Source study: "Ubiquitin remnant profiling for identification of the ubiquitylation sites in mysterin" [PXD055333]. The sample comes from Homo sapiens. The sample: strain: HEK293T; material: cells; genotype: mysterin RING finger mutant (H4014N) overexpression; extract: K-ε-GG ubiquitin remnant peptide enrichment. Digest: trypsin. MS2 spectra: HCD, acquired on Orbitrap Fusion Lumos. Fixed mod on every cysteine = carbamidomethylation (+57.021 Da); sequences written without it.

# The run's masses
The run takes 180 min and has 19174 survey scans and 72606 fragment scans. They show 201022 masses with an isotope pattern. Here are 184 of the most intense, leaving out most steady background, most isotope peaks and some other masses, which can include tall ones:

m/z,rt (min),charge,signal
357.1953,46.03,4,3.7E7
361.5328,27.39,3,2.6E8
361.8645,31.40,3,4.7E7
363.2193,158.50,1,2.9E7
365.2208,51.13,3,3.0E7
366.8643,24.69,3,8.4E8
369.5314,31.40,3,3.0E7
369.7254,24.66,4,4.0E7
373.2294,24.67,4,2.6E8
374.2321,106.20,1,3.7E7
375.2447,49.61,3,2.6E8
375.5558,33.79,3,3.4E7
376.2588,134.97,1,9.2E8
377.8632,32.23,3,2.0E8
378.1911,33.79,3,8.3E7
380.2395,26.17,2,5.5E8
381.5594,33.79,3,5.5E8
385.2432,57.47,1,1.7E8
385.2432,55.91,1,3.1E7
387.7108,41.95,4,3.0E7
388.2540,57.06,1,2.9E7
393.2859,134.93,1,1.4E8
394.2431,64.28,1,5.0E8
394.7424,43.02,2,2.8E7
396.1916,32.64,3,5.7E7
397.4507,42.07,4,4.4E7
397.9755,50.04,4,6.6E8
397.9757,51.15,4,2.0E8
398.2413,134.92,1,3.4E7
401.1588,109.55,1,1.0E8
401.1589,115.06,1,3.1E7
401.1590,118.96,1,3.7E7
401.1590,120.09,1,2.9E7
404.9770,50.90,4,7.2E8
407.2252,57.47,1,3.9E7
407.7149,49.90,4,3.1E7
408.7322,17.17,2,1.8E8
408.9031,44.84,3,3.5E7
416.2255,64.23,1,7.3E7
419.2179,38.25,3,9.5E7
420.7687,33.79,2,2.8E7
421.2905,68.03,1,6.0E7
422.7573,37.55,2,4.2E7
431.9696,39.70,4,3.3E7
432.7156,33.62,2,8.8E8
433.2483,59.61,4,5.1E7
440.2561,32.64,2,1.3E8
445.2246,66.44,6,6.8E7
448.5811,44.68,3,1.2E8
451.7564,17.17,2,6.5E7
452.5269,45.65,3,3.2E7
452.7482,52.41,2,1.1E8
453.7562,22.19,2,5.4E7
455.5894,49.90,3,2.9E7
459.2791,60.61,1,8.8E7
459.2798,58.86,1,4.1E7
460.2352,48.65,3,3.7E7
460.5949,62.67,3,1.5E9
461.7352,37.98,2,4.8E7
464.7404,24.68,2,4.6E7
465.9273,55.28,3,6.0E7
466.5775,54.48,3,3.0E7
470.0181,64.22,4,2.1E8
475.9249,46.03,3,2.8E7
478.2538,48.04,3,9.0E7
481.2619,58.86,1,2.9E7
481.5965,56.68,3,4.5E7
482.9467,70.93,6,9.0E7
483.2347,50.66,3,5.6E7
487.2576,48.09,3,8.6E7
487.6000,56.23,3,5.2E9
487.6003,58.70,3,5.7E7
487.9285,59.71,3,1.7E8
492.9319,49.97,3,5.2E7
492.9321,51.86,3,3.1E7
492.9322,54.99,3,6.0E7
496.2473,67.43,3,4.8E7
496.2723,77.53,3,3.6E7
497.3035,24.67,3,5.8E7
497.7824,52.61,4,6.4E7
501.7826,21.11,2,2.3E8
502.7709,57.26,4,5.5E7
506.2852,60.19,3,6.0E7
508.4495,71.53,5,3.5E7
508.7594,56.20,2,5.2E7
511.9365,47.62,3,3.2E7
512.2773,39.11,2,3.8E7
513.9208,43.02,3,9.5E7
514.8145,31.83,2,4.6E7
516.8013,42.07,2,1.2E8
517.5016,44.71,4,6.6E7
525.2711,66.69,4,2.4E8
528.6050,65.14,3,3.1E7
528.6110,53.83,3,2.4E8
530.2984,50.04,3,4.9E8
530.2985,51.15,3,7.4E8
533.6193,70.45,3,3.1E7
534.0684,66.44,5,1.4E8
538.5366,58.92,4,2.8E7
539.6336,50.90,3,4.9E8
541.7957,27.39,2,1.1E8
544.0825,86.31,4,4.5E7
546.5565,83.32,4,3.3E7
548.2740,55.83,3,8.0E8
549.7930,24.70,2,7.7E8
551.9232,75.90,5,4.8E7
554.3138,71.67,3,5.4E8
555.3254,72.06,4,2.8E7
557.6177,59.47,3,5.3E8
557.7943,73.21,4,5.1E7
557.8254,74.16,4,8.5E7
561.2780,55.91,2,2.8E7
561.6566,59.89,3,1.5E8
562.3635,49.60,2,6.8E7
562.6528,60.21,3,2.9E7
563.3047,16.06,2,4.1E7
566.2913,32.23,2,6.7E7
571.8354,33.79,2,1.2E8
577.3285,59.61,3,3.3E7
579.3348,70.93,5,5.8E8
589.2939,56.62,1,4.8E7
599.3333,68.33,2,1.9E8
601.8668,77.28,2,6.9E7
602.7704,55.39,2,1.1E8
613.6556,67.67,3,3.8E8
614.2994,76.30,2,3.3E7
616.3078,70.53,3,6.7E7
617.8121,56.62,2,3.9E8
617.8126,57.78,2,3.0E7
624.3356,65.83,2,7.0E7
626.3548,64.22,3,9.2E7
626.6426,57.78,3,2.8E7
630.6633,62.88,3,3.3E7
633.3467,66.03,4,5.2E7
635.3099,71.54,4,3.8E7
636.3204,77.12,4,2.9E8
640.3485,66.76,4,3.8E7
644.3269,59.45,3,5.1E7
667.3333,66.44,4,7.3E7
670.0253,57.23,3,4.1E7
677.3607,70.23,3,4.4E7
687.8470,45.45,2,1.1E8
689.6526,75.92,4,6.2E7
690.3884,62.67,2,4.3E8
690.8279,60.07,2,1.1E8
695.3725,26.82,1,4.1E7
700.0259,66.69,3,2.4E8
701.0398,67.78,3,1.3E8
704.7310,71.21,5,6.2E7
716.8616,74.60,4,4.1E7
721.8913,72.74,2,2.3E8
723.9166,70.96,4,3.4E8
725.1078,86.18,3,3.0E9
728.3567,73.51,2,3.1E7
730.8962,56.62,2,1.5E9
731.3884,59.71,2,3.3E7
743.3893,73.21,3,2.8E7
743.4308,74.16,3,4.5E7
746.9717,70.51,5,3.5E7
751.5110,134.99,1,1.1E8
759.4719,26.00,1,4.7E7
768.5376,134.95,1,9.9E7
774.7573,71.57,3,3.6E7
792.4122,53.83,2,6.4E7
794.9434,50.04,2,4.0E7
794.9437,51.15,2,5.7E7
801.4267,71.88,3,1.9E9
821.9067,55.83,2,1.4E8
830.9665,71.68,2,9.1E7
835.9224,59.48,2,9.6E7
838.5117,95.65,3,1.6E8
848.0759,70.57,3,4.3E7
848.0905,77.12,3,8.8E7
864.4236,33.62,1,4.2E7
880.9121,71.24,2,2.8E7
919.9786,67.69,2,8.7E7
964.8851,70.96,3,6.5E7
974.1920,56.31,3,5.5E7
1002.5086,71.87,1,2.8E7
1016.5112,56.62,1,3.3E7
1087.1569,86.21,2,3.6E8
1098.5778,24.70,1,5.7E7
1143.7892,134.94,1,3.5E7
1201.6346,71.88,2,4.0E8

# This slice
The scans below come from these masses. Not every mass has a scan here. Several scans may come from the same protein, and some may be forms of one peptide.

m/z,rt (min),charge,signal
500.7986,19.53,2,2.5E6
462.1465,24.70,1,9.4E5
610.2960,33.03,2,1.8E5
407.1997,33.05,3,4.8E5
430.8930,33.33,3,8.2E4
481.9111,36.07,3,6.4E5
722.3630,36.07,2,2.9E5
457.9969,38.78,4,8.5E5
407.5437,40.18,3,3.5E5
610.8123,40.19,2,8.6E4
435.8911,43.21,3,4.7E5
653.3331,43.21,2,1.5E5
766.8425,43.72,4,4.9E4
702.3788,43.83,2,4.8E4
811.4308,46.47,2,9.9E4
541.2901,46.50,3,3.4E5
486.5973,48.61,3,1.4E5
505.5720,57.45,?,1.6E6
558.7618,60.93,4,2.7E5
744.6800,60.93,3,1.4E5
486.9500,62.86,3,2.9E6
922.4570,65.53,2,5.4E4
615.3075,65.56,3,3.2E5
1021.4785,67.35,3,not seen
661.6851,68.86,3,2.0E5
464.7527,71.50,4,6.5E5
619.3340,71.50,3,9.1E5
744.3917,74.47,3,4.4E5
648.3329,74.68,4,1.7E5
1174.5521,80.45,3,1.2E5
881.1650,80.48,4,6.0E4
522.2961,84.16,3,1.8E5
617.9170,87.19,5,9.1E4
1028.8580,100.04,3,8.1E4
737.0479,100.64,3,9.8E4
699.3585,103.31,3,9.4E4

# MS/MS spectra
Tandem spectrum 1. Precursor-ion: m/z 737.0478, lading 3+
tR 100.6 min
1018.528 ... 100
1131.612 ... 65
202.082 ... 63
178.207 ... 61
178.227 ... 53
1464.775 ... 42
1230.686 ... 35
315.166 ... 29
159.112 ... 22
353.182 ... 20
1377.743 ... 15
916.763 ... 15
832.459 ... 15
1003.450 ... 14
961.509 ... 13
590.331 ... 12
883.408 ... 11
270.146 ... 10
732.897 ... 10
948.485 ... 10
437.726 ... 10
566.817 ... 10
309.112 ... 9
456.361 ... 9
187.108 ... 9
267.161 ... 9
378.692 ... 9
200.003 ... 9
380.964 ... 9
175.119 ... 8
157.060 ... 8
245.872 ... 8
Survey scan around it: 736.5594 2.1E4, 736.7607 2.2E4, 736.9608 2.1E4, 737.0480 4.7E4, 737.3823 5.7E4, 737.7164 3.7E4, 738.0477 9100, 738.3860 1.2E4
Top candidate: SNLMDAISFVLGEK[GG]TSNLR
Posterior probability: 99%
Other contenders: none
From: Structural maintenance of chromosomes protein 1A (SMC1A, Q14683)
Ion assignments: {"175.119": "y1", "590.331": "y5", "832.459": "y6", "961.509": "y7", "1018.528": "y8", "1131.612": "y9", "1230.686": "y10", "1377.743": "y11", "1464.775": "y12", "732.897": "y12^2+", "202.082": "b2", "315.166": "b3"}

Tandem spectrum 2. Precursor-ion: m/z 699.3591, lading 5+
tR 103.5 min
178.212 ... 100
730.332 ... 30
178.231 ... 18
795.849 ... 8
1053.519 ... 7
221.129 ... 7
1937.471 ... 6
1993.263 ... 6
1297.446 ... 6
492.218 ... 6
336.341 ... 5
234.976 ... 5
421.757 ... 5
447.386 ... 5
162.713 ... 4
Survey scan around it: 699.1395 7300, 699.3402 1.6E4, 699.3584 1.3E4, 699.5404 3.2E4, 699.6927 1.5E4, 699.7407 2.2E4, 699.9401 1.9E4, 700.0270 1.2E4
Top candidate: no confident match

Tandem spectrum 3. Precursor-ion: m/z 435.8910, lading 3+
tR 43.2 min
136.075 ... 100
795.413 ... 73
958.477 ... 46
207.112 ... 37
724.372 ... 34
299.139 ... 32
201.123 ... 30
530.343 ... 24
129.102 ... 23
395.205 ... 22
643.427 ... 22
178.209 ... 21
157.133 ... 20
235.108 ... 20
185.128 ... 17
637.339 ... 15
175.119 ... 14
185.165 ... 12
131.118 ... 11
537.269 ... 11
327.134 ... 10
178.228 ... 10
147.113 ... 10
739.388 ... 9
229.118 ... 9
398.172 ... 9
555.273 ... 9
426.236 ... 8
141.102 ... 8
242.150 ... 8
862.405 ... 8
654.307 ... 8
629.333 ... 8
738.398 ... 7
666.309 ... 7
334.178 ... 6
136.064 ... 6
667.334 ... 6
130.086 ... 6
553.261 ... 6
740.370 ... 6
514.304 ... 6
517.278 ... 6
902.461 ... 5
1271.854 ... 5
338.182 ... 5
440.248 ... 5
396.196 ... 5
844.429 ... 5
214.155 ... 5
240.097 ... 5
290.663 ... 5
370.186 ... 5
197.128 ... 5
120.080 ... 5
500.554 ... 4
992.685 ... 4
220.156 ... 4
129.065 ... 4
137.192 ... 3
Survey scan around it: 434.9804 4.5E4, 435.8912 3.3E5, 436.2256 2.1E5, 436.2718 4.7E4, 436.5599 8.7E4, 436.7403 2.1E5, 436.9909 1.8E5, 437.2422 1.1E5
Top candidate: IAYYASK[GG]GYR
Posterior probability: 99%
Other contenders: none
From: Transmembrane protein 230 (TMEM230, Q96A57)
Ion assignments: {"175.119": "y1", "338.182": "y2", "395.205": "y3", "637.339": "y4", "724.372": "y5", "795.413": "y6", "958.477": "y7", "185.128": "b2", "157.133": "a2", "207.112": "int(AY-28)", "235.108": "int(AY)", "299.139": "int(YY-28)", "327.134": "int(YY)", "398.172": "int(AYY)", "136.075": "imm(Y)"}

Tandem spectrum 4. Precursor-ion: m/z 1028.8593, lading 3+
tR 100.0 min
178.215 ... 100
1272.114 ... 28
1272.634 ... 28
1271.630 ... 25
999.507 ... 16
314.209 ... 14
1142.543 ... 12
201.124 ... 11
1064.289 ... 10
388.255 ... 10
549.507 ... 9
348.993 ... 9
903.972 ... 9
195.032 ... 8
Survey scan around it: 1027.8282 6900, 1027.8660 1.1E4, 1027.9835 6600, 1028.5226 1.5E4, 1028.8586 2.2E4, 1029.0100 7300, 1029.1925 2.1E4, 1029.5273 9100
Top candidate: TVIVEPQGGEK[GG]TNFDELLQVYYDAIK via the M+1 peak
Posterior probability: 60%
Other contenders: another sequence or form (40%)
From: Fanconi anemia group J protein (BRIP1, Q9BX63), if the peptide is right
Ion assignments: {"999.507": "y8", "1271.630": "y21^2+", "201.124": "b2", "314.209": "b3"}

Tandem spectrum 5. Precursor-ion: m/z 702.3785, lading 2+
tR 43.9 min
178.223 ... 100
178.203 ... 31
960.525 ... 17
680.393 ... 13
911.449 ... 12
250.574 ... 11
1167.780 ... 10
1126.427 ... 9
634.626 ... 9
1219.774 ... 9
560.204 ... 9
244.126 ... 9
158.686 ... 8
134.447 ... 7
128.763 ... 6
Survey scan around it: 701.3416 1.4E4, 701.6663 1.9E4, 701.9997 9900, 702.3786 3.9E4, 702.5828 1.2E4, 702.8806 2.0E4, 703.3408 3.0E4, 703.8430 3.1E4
Top candidate: SGVISGGASDLK[GG]AK
Posterior probability: 55%
Other contenders: SGVISGGASDLKAK[GG] (5%); another sequence or form (40%)
From: Structural maintenance of chromosomes protein 1A (SMC1A, Q14683), if the peptide is right
Ion assignments for the first candidate: {"960.525": "y9", "244.126": "b3"}

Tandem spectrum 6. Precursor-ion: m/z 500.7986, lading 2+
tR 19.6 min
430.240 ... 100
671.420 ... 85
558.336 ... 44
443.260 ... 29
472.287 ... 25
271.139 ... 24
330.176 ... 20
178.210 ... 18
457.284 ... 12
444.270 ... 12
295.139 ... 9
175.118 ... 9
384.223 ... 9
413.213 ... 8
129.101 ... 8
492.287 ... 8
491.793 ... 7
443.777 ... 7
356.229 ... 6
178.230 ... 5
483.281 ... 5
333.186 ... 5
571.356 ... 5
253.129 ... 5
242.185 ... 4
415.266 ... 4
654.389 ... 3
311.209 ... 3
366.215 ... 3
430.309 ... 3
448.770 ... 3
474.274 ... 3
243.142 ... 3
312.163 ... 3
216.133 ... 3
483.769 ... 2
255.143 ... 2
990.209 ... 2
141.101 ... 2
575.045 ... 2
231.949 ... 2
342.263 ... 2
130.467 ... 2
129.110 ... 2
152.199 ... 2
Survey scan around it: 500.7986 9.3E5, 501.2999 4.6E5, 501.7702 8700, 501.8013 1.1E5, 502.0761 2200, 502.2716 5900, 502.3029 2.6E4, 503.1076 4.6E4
Top candidate: KSNLKAPSR
Posterior probability: 80%
Other contenders: KSNLKPASR (10%)
From: Intraflagellar transport protein 57 homolog (IFT57, Q9NWB7), if the peptide is right
Ion assignments for the first candidate: {"175.118": "y1", "430.240": "y4", "558.336": "y5", "671.420": "y6", "216.133": "b2", "330.176": "b3", "443.260": "b4", "571.356": "b5", "413.213": "y4-17", "654.389": "y6-17", "312.163": "b3-18", "415.266": "a4", "491.793": "precursor-18^2+", "492.287": "precursor-17^2+", "242.185": "int(LK)", "356.229": "int(NLK)", "384.223": "int(KAPS)"}

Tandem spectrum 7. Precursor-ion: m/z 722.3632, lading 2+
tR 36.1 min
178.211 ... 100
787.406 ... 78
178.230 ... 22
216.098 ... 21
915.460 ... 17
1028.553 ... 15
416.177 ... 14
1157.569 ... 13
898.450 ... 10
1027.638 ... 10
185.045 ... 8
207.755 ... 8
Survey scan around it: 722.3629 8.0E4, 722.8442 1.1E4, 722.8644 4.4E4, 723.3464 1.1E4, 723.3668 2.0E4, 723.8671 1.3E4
Top candidate: NTAELQPESGK[GG]R
Posterior probability: 90%
Other contenders: none
From: Protein phosphatase 1G (PPM1G, O15355)
Ion assignments: {"787.406": "y6", "915.460": "y7", "1028.553": "y8", "216.098": "b2", "416.177": "b4", "898.450": "y7-17"}

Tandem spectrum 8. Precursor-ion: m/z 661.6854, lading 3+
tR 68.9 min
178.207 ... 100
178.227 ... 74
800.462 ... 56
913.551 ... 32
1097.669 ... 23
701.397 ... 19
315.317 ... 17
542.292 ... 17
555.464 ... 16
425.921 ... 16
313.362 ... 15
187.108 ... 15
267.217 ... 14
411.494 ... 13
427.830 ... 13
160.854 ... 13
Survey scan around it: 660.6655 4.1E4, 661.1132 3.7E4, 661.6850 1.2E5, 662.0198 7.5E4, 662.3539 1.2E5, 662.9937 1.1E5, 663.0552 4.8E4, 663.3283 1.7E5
Top candidate: VDANEEVEALIVK[GG]SPQK
Posterior probability: 75%
Other contenders: VDANEEVEALIVKSPQK[GG] (15%)
From: Multidrug resistance-associated protein 1 (ABCC1, P33527)
Ion assignments for the first candidate: {"701.397": "y5", "800.462": "y6", "913.551": "y7", "1097.669": "y9", "187.108": "a2"}

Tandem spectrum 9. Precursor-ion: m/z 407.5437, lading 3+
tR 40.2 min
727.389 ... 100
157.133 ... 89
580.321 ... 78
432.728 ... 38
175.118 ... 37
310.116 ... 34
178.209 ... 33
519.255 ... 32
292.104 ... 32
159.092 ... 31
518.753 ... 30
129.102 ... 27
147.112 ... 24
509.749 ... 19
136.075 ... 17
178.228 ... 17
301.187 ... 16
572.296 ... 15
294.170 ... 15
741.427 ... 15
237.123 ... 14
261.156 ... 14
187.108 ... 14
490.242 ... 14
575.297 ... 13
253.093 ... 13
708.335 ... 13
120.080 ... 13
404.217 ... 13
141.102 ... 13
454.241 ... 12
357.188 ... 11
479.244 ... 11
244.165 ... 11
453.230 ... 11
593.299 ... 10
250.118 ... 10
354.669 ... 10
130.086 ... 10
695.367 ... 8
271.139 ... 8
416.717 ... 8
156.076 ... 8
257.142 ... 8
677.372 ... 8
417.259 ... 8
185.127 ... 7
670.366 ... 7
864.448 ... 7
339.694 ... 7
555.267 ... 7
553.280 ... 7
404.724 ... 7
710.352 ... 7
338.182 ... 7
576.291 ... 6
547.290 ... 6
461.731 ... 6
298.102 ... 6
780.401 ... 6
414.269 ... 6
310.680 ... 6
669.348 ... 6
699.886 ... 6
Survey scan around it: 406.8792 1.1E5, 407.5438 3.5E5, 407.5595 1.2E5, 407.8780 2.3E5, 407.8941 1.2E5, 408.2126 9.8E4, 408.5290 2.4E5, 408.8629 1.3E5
Top candidate: AIGDHFYK[GG]R
Posterior probability: 99%
Other contenders: none
From: Protein phosphatase 1G (PPM1G, O15355)
Ion assignments: {"175.118": "y1", "417.259": "y2", "580.321": "y3", "727.389": "y4", "864.448": "y5", "432.728": "y5^2+", "490.242": "y6^2+", "518.753": "y7^2+", "575.297": "y8^2+", "185.127": "b2", "509.749": "y7-18^2+", "157.133": "a2", "253.093": "int(DH)", "310.116": "int(GDH)", "553.280": "int(FYK[GG])", "120.080": "imm(F)", "136.075": "imm(Y)", "519.255": "y7^2+ 13C"}
Probable co-eluting peptide: RHWGGNVLGPK (3+, m/z 407.56): y1 147.112, y2 244.165, b2 294.170, y3 301.187, y4 414.269, b6 708.335, y8 741.427

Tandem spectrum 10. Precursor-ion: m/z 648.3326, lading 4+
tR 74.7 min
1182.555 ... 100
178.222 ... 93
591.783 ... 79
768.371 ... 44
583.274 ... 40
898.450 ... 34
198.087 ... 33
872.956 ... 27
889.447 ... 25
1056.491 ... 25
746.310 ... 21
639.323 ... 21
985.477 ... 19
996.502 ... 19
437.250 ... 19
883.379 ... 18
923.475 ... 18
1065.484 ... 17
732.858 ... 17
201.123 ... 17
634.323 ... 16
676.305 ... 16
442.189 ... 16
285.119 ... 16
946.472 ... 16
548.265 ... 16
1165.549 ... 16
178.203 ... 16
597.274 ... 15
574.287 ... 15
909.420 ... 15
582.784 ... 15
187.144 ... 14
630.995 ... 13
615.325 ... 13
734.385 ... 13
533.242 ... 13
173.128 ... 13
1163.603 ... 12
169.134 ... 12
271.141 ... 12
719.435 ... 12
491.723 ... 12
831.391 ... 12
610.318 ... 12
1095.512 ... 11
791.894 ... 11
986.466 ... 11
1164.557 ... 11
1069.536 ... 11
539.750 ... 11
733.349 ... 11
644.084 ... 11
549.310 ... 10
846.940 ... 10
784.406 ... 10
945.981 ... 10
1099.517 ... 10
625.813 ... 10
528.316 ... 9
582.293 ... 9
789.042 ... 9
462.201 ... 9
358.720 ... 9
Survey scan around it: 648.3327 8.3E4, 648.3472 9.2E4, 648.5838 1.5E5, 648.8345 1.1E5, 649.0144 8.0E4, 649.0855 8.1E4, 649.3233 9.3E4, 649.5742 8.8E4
Top candidate: QTAAQVTLK[GG]AISAHFDDSSASSLK
Posterior probability: 90%
Other contenders: none
From: Core histone macro-H2A.2 (MACROH2A2, Q9P0M6)
Ion assignments: {"909.420": "y9", "1056.491": "y10", "597.274": "y11^2+", "676.305": "y13^2+", "732.858": "y14^2+", "768.371": "y15^2+", "889.447": "y16^2+", "945.981": "y17^2+", "630.995": "y17^3+", "996.502": "y18^2+", "582.293": "b6-17", "644.084": "precursor-17^4+"}

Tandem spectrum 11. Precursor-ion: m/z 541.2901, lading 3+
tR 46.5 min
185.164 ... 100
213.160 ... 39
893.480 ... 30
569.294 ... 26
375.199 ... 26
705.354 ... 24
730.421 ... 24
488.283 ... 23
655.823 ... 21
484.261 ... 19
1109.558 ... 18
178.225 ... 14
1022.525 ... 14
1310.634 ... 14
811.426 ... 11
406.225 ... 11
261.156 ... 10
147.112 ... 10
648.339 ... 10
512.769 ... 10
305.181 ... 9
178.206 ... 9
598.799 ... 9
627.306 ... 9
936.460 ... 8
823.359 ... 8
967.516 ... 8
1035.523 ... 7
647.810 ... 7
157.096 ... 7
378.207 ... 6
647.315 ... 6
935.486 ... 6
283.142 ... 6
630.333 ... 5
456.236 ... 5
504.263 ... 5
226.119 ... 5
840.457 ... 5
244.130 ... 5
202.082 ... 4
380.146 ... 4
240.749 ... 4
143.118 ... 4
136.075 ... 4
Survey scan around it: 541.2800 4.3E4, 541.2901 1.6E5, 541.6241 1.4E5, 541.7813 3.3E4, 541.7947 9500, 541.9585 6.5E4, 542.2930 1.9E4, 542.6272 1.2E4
Top candidate: VIVGGSSEYK[GG]INNK
Posterior probability: 99%
Other contenders: none
From: Structural maintenance of chromosomes protein 1A (SMC1A, Q14683)
Ion assignments: {"147.112": "y1", "261.156": "y2", "375.199": "y3", "488.283": "y4", "730.421": "y5", "893.480": "y6", "1022.525": "y7", "1109.558": "y8", "598.799": "y9^2+", "627.306": "y10^2+", "1310.634": "y11", "655.823": "y11^2+", "705.354": "y12^2+", "213.160": "b2", "244.130": "y2-17", "185.164": "a2", "811.426": "precursor^2+", "157.096": "int(VG)", "202.082": "int(GGS)", "380.146": "int(SEY)", "648.339": "int(EYK[GG]I)", "136.075": "imm(Y)"}

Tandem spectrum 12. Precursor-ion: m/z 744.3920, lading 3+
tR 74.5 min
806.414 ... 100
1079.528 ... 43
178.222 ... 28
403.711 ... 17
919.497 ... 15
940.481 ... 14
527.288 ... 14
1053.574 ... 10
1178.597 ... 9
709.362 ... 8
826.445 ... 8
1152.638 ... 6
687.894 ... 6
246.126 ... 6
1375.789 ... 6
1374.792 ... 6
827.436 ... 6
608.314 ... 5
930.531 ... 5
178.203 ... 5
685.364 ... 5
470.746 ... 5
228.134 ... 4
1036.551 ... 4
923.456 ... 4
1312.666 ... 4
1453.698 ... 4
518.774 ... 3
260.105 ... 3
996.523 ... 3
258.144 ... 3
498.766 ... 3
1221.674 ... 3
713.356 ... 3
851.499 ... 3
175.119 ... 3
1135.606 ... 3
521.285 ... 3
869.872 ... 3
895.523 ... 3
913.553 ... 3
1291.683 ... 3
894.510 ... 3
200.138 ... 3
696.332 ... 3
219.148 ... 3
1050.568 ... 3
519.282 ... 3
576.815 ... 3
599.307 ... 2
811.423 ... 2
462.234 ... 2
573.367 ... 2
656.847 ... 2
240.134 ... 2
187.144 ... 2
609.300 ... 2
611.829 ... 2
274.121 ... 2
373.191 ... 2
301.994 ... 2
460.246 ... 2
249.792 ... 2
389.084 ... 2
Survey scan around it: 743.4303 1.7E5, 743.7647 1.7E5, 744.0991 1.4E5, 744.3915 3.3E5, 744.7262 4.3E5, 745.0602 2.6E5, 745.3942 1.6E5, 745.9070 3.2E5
Top candidate: VK[GG]QENLNLVCIPTSFQAR
Posterior probability: 98%
Other contenders: none
From: Ribose-5-phosphate isomerase (RPIA, P49247)
Ion assignments: {"175.119": "y1", "521.285": "y4", "608.314": "y5", "709.362": "y6", "806.414": "y7", "403.711": "y7^2+", "919.497": "y8", "1079.528": "y9", "1178.597": "y10", "1291.683": "y11", "713.356": "b5", "826.445": "b6", "940.481": "b7", "470.746": "b7^2+", "1053.574": "b8", "527.288": "b8^2+", "1152.638": "b9", "1312.666": "b10", "696.332": "b5-17", "923.456": "b7-17", "462.234": "b7-17^2+", "1036.551": "b8-17", "518.774": "b8-17^2+", "1135.606": "b9-17", "685.364": "a5", "200.138": "int(NL-28)", "228.134": "int(NL)", "246.126": "int(CI-28)", "260.105": "int(VC)", "274.121": "int(CI)", "373.191": "int(LVC)"}

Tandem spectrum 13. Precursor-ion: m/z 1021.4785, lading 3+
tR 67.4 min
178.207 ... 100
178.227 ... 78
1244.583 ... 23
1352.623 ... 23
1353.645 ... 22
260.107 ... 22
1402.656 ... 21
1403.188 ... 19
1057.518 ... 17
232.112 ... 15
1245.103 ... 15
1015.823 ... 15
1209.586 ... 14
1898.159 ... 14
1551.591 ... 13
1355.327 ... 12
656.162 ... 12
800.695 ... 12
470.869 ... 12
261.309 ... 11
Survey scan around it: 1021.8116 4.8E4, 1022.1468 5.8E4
Top candidate: CVVSEAGKALDMSYDHK[GG]PEDEVELAR
Posterior probability: 50%
Other contenders: CVVSEAGK[GG]ALDMSYDHKPEDEVELAR (10%); another sequence or form (40%)
From: Protein phosphatase 1G (PPM1G, O15355), if the peptide is right
Ion assignments for the first candidate: {"1057.518": "y9", "1244.583": "y21^2+", "260.107": "b2", "1352.623": "b23^2+", "232.112": "a2"}

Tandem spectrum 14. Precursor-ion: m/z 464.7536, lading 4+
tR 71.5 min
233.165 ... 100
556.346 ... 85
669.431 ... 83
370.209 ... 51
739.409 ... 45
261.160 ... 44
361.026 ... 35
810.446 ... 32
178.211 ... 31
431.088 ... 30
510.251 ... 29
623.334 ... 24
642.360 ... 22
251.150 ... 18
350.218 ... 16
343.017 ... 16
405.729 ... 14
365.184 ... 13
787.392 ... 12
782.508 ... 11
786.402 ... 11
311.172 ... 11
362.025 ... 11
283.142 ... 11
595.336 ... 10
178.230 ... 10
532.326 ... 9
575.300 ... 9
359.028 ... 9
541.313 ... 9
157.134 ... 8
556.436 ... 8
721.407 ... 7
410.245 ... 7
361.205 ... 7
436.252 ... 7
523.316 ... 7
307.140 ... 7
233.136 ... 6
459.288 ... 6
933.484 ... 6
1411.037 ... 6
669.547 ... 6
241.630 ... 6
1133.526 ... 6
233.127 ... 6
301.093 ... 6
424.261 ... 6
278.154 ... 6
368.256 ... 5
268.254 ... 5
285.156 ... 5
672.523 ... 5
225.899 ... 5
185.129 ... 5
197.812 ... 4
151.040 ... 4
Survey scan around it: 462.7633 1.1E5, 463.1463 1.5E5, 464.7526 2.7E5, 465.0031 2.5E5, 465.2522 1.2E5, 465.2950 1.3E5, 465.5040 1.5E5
Top candidate: IHVCLYFIAPTGHSLK
Posterior probability: 99%
Other contenders: none
From: Septin-6 (SEPTIN6, Q14141)
Ion assignments: {"541.313": "y5", "642.360": "y6", "739.409": "y7", "370.209": "y7^2+", "810.446": "y8", "405.729": "y8^2+", "251.150": "b2", "350.218": "b3", "510.251": "b4", "623.334": "b5", "786.402": "b6", "721.407": "y7-18", "361.205": "y7-18^2+", "233.136": "b2-18", "595.336": "a5"}

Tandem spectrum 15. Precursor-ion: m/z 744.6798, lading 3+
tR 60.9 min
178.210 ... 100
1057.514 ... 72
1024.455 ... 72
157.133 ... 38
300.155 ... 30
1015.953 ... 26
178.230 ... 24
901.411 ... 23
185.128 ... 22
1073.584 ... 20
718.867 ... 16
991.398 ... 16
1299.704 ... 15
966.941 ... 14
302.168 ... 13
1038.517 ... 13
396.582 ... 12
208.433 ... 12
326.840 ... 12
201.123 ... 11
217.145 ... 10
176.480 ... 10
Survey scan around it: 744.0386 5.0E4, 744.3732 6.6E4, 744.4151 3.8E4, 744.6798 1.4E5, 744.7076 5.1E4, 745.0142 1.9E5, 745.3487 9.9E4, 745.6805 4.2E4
Top candidate: ALDMSYDHK[GG]PEDEVELAR
Posterior probability: 90%
Other contenders: none
From: Protein phosphatase 1G (PPM1G, O15355)
Ion assignments: {"1057.514": "y9", "718.867": "y11^2+", "966.941": "y15^2+", "1024.455": "y16^2+", "185.128": "b2", "300.155": "b3", "157.133": "a2"}

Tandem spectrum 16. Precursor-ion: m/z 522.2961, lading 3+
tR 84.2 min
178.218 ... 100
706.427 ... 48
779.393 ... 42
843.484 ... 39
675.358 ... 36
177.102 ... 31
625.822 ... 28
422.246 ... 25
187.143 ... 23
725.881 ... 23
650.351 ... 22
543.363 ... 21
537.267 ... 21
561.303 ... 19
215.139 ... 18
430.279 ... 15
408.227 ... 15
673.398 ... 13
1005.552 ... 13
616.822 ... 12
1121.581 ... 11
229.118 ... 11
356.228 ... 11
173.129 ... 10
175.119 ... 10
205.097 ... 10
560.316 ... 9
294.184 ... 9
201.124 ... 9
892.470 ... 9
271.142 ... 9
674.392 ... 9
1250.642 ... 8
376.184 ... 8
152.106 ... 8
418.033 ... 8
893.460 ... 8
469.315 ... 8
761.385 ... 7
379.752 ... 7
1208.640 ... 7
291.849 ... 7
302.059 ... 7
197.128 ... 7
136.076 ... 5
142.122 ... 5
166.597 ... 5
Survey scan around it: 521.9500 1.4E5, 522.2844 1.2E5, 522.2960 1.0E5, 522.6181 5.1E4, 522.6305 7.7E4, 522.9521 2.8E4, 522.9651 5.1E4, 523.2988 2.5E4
Top candidate: GFLK[GG]LIEIENFK
Posterior probability: 99%
Other contenders: none
From: Structural maintenance of chromosomes protein 1A (SMC1A, Q14683)
Ion assignments: {"294.184": "y2", "408.227": "y3", "537.267": "y4", "650.351": "y5", "779.393": "y6", "892.470": "y7", "1005.552": "y8", "205.097": "b2", "560.316": "b4", "673.398": "b5", "761.385": "y6-18", "177.102": "a2", "469.315": "int(LK[GG]L)"}
Probable co-eluting peptide: LTVEFMHYIIAAR (3+, m/z 521.95): y1 175.119, b2 215.139, y4 430.279, y5 543.363, y6 706.427, y7 843.484, y10 1250.642

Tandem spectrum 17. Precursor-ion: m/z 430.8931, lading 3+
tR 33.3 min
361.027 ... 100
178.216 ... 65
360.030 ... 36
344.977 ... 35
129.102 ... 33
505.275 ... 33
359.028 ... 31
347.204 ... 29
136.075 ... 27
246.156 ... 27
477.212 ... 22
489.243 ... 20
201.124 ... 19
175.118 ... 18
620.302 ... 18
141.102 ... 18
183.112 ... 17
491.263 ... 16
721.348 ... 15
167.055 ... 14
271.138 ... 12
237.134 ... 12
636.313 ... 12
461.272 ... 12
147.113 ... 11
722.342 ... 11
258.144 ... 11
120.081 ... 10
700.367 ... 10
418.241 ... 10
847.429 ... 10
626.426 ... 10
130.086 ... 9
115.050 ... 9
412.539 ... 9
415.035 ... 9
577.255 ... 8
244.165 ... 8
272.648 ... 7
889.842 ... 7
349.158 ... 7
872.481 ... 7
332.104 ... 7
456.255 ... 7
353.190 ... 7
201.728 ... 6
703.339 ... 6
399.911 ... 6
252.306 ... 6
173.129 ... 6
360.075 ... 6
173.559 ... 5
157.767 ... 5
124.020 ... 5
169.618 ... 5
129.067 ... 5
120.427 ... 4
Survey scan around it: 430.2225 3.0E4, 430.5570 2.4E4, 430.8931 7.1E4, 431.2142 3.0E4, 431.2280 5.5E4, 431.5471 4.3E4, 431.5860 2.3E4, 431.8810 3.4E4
Top candidate: EVVK[GG]TDSAATR
Posterior probability: 99%
Other contenders: none
From: Zinc finger protein ZPR1 (ZPR1, O75312)
Ion assignments: {"175.118": "y1", "347.204": "y3", "418.241": "y4", "505.275": "y5", "620.302": "y6", "721.348": "y7", "703.339": "y7-18", "201.124": "a2"}

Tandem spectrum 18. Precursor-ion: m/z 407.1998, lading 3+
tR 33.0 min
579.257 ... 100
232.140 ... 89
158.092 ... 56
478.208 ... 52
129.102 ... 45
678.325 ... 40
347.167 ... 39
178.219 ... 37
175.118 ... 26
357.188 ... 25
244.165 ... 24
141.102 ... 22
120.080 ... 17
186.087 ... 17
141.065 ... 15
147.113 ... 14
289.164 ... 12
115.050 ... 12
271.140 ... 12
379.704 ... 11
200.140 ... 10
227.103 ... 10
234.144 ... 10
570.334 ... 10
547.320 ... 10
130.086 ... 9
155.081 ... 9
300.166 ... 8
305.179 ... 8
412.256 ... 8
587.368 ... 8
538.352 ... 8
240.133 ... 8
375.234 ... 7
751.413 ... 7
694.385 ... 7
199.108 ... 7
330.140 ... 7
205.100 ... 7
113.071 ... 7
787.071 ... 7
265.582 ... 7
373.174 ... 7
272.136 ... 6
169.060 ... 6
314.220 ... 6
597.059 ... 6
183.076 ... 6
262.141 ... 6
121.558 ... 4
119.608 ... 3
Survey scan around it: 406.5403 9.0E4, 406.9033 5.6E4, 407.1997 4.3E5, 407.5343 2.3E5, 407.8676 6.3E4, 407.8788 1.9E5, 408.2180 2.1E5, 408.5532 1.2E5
Top candidate: NAGGK[GG]VTMDGR
Posterior probability: 99%
Other contenders: none
From: Protein phosphatase 1G (PPM1G, O15355)
Ion assignments: {"175.118": "y1", "232.140": "y2", "347.167": "y3", "478.208": "y4", "579.257": "y5", "678.325": "y6", "186.087": "b2", "330.140": "y3-17", "169.060": "b2-17", "158.092": "a2", "115.050": "int(GG)", "300.166": "int(GK[GG])", "357.188": "int(GGK[GG])"}

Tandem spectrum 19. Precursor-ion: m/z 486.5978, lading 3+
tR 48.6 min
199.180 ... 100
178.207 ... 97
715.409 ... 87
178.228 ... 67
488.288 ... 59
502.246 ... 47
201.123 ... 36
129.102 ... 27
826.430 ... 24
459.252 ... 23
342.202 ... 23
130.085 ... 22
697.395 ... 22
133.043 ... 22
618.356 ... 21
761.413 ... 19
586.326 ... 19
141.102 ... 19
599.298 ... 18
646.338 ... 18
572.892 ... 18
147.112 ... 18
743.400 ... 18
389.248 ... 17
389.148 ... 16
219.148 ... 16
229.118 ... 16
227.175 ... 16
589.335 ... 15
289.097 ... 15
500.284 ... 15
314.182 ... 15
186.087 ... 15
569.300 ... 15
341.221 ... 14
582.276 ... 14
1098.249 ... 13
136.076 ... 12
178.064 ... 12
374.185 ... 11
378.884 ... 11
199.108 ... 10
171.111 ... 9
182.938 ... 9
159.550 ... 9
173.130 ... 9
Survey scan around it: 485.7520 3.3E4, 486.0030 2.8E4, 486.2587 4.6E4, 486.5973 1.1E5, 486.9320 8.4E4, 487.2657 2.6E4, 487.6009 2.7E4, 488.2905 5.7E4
Top candidate: LIDLCQPTQK[GG]K
Posterior probability: 99%
Other contenders: none
From: Structural maintenance of chromosomes protein 1A (SMC1A, Q14683)
Ion assignments: {"147.112": "y1", "389.248": "y2", "618.356": "y4", "715.409": "y5", "227.175": "b2", "342.202": "b3", "129.102": "y1-18", "130.085": "y1-17", "500.284": "y3-17", "697.395": "y5-18", "199.180": "a2", "389.148": "int(DLC)", "569.300": "int(PTQK[GG])", "133.043": "imm(C(cam))"}

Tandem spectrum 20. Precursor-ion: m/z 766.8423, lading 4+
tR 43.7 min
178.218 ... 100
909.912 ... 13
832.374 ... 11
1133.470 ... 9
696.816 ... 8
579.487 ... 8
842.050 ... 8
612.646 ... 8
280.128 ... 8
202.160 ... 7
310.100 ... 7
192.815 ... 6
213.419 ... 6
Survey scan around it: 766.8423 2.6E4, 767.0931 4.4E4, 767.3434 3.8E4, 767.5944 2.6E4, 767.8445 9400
Top candidate: GPPHSK[GG]SGGGTGEEPGSQGLN[Deamidated]GEAGPEDSTR
Posterior probability: 40%
Other contenders: another sequence or form (60%)
From: Protein phosphatase 1G (PPM1G, O15355), if the peptide is right
Ion assignments: {"832.374": "y8", "1133.470": "y11", "696.816": "b14^2+", "909.912": "b19^2+"}

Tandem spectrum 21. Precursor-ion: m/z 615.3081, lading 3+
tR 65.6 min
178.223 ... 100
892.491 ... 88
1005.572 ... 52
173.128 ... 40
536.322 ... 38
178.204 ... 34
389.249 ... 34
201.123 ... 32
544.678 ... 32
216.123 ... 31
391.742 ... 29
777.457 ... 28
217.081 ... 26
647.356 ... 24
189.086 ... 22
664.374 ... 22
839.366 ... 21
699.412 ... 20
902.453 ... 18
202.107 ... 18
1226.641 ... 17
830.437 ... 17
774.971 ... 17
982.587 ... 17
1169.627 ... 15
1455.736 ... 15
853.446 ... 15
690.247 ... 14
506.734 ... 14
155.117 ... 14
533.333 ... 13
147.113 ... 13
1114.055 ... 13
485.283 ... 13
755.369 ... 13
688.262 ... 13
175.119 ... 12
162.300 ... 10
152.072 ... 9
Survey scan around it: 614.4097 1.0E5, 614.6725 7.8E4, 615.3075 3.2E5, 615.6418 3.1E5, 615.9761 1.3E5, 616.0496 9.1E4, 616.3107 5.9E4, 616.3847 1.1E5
Top candidate: LSSTDDGYIDLQFK[GG]K
Posterior probability: 98%
Other contenders: none
From: Transmembrane protein 230 (TMEM230, Q96A57)
Ion assignments: {"147.113": "y1", "389.249": "y2", "536.322": "y3", "664.374": "y4", "777.457": "y5", "892.491": "y6", "1005.572": "y7", "1455.736": "y11", "201.123": "b2", "647.356": "y4-17", "173.128": "a2"}

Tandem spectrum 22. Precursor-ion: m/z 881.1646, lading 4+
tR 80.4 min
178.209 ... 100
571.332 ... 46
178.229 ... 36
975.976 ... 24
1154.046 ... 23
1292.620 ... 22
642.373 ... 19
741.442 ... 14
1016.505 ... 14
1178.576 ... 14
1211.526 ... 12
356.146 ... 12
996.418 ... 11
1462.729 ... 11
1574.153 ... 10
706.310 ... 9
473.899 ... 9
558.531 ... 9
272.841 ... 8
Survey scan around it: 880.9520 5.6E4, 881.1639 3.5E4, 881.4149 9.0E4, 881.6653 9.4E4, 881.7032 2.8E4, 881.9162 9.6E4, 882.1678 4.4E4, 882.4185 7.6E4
Top candidate: NSSAQAFLGPENPEEPYLDGINYNCVAPGK[GG]R
Posterior probability: 90%
Other contenders: none
From: Structural maintenance of chromosomes protein 1A (SMC1A, Q14683)
Ion assignments: {"571.332": "y4", "642.373": "y5", "741.442": "y6", "1178.576": "y9", "1292.620": "y10", "1462.729": "y12", "975.976": "y16^2+", "706.310": "b7", "356.146": "int(PEE)"}

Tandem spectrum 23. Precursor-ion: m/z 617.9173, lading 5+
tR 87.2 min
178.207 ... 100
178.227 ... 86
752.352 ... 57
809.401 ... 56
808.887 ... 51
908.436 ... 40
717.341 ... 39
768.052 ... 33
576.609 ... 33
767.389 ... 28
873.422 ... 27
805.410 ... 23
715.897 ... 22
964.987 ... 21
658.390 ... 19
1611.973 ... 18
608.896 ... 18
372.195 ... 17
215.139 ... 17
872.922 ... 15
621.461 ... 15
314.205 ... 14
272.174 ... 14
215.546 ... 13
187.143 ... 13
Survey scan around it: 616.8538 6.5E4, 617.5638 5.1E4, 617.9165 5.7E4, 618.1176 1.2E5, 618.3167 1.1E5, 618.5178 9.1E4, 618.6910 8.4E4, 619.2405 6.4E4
Top candidate: LTTEEVIK[GG]ELAQIAGRPTEDEDEKEK
Posterior probability: 90%
Other contenders: none
From: Protein phosphatase 1G (PPM1G, O15355)
Ion assignments: {"752.352": "y13^2+", "808.887": "y14^2+", "872.922": "y15^2+", "908.436": "y16^2+", "964.987": "y17^2+", "767.389": "y19^3+", "215.139": "b2", "187.143": "a2", "873.422": "y15^2+ 13C"}

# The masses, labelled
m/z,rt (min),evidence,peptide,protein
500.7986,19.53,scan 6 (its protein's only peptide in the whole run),KSNLKAPSR (uncertain),"IFT57, if the peptide is right (rests on one peptide)"
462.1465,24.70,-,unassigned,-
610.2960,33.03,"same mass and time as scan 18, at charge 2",NAGGK[GG]VTMDGR,PPM1G
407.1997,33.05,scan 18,NAGGK[GG]VTMDGR,PPM1G
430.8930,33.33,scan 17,EVVK[GG]TDSAATR,ZPR1
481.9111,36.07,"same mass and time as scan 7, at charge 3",NTAELQPESGK[GG]R,PPM1G
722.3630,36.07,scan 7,NTAELQPESGK[GG]R,PPM1G
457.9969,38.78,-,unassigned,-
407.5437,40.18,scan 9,AIGDHFYK[GG]R,PPM1G
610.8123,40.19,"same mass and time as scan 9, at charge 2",AIGDHFYK[GG]R,PPM1G
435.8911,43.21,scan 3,IAYYASK[GG]GYR,TMEM230
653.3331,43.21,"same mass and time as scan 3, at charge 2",IAYYASK[GG]GYR,TMEM230
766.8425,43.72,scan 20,GPPHSK[GG]SGGGTGEEPGSQGLN[Deamidated]GEAGPEDSTR (only a guess),"PPM1G, if the peptide is right"
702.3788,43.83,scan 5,SGVISGGASDLK[GG]AK (uncertain),"SMC1A, if the peptide is right"
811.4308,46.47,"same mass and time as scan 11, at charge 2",VIVGGSSEYK[GG]INNK,SMC1A
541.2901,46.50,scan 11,VIVGGSSEYK[GG]INNK,SMC1A
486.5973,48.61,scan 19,LIDLCQPTQK[GG]K,SMC1A
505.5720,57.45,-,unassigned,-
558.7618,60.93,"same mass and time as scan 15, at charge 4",ALDMSYDHK[GG]PEDEVELAR,PPM1G
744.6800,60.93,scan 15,ALDMSYDHK[GG]PEDEVELAR,PPM1G
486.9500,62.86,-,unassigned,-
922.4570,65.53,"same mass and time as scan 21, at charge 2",LSSTDDGYIDLQFK[GG]K,TMEM230
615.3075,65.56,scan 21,LSSTDDGYIDLQFK[GG]K,TMEM230
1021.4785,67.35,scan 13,CVVSEAGKALDMSYDHK[GG]PEDEVELAR (only a guess),"PPM1G, if the peptide is right"
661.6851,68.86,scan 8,VDANEEVEALIVK[GG]SPQK (site uncertain),ABCC1
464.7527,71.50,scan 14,IHVCLYFIAPTGHSLK,SEPTIN6
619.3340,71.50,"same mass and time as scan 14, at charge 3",IHVCLYFIAPTGHSLK,SEPTIN6
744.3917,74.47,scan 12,VK[GG]QENLNLVCIPTSFQAR,RPIA
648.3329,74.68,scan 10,QTAAQVTLK[GG]AISAHFDDSSASSLK,MACROH2A2
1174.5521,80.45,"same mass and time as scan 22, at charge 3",NSSAQAFLGPENPEEPYLDGINYNCVAPGK[GG]R,SMC1A
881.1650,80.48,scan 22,NSSAQAFLGPENPEEPYLDGINYNCVAPGK[GG]R,SMC1A
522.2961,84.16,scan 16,GFLK[GG]LIEIENFK,SMC1A
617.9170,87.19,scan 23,LTTEEVIK[GG]ELAQIAGRPTEDEDEKEK,PPM1G
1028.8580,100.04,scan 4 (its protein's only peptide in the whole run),TVIVEPQGGEK[GG]TNFDELLQVYYDAIK via the M+1 peak (uncertain),"BRIP1, if the peptide is right (rests on one peptide)"
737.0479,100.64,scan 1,SNLMDAISFVLGEK[GG]TSNLR,SMC1A
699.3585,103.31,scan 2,unassigned,-

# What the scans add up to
- Scans 1, 11, 16, 19 and 22: 5 peptides of Structural maintenance of chromosomes protein 1A (SMC1A, Q14683). These scans cover residues 2-13, 39-57, 97-110, 519-529 and 1091-1121 of its 1233 residues. Scan 5 may belong here too.
- Scans 3 and 21: 2 peptides of Transmembrane protein 230 (TMEM230, Q96A57). These scans cover residues 22-36 and 99-108 of its 120 residues.
- Scans 7, 9, 15, 18 and 23: 5 peptides of Protein phosphatase 1G (PPM1G, O15355). These scans cover residues 105-130, 359-376, 379-389, 399-407 and 509-520 of its 546 residues. Scans 13 and 20 may belong here too.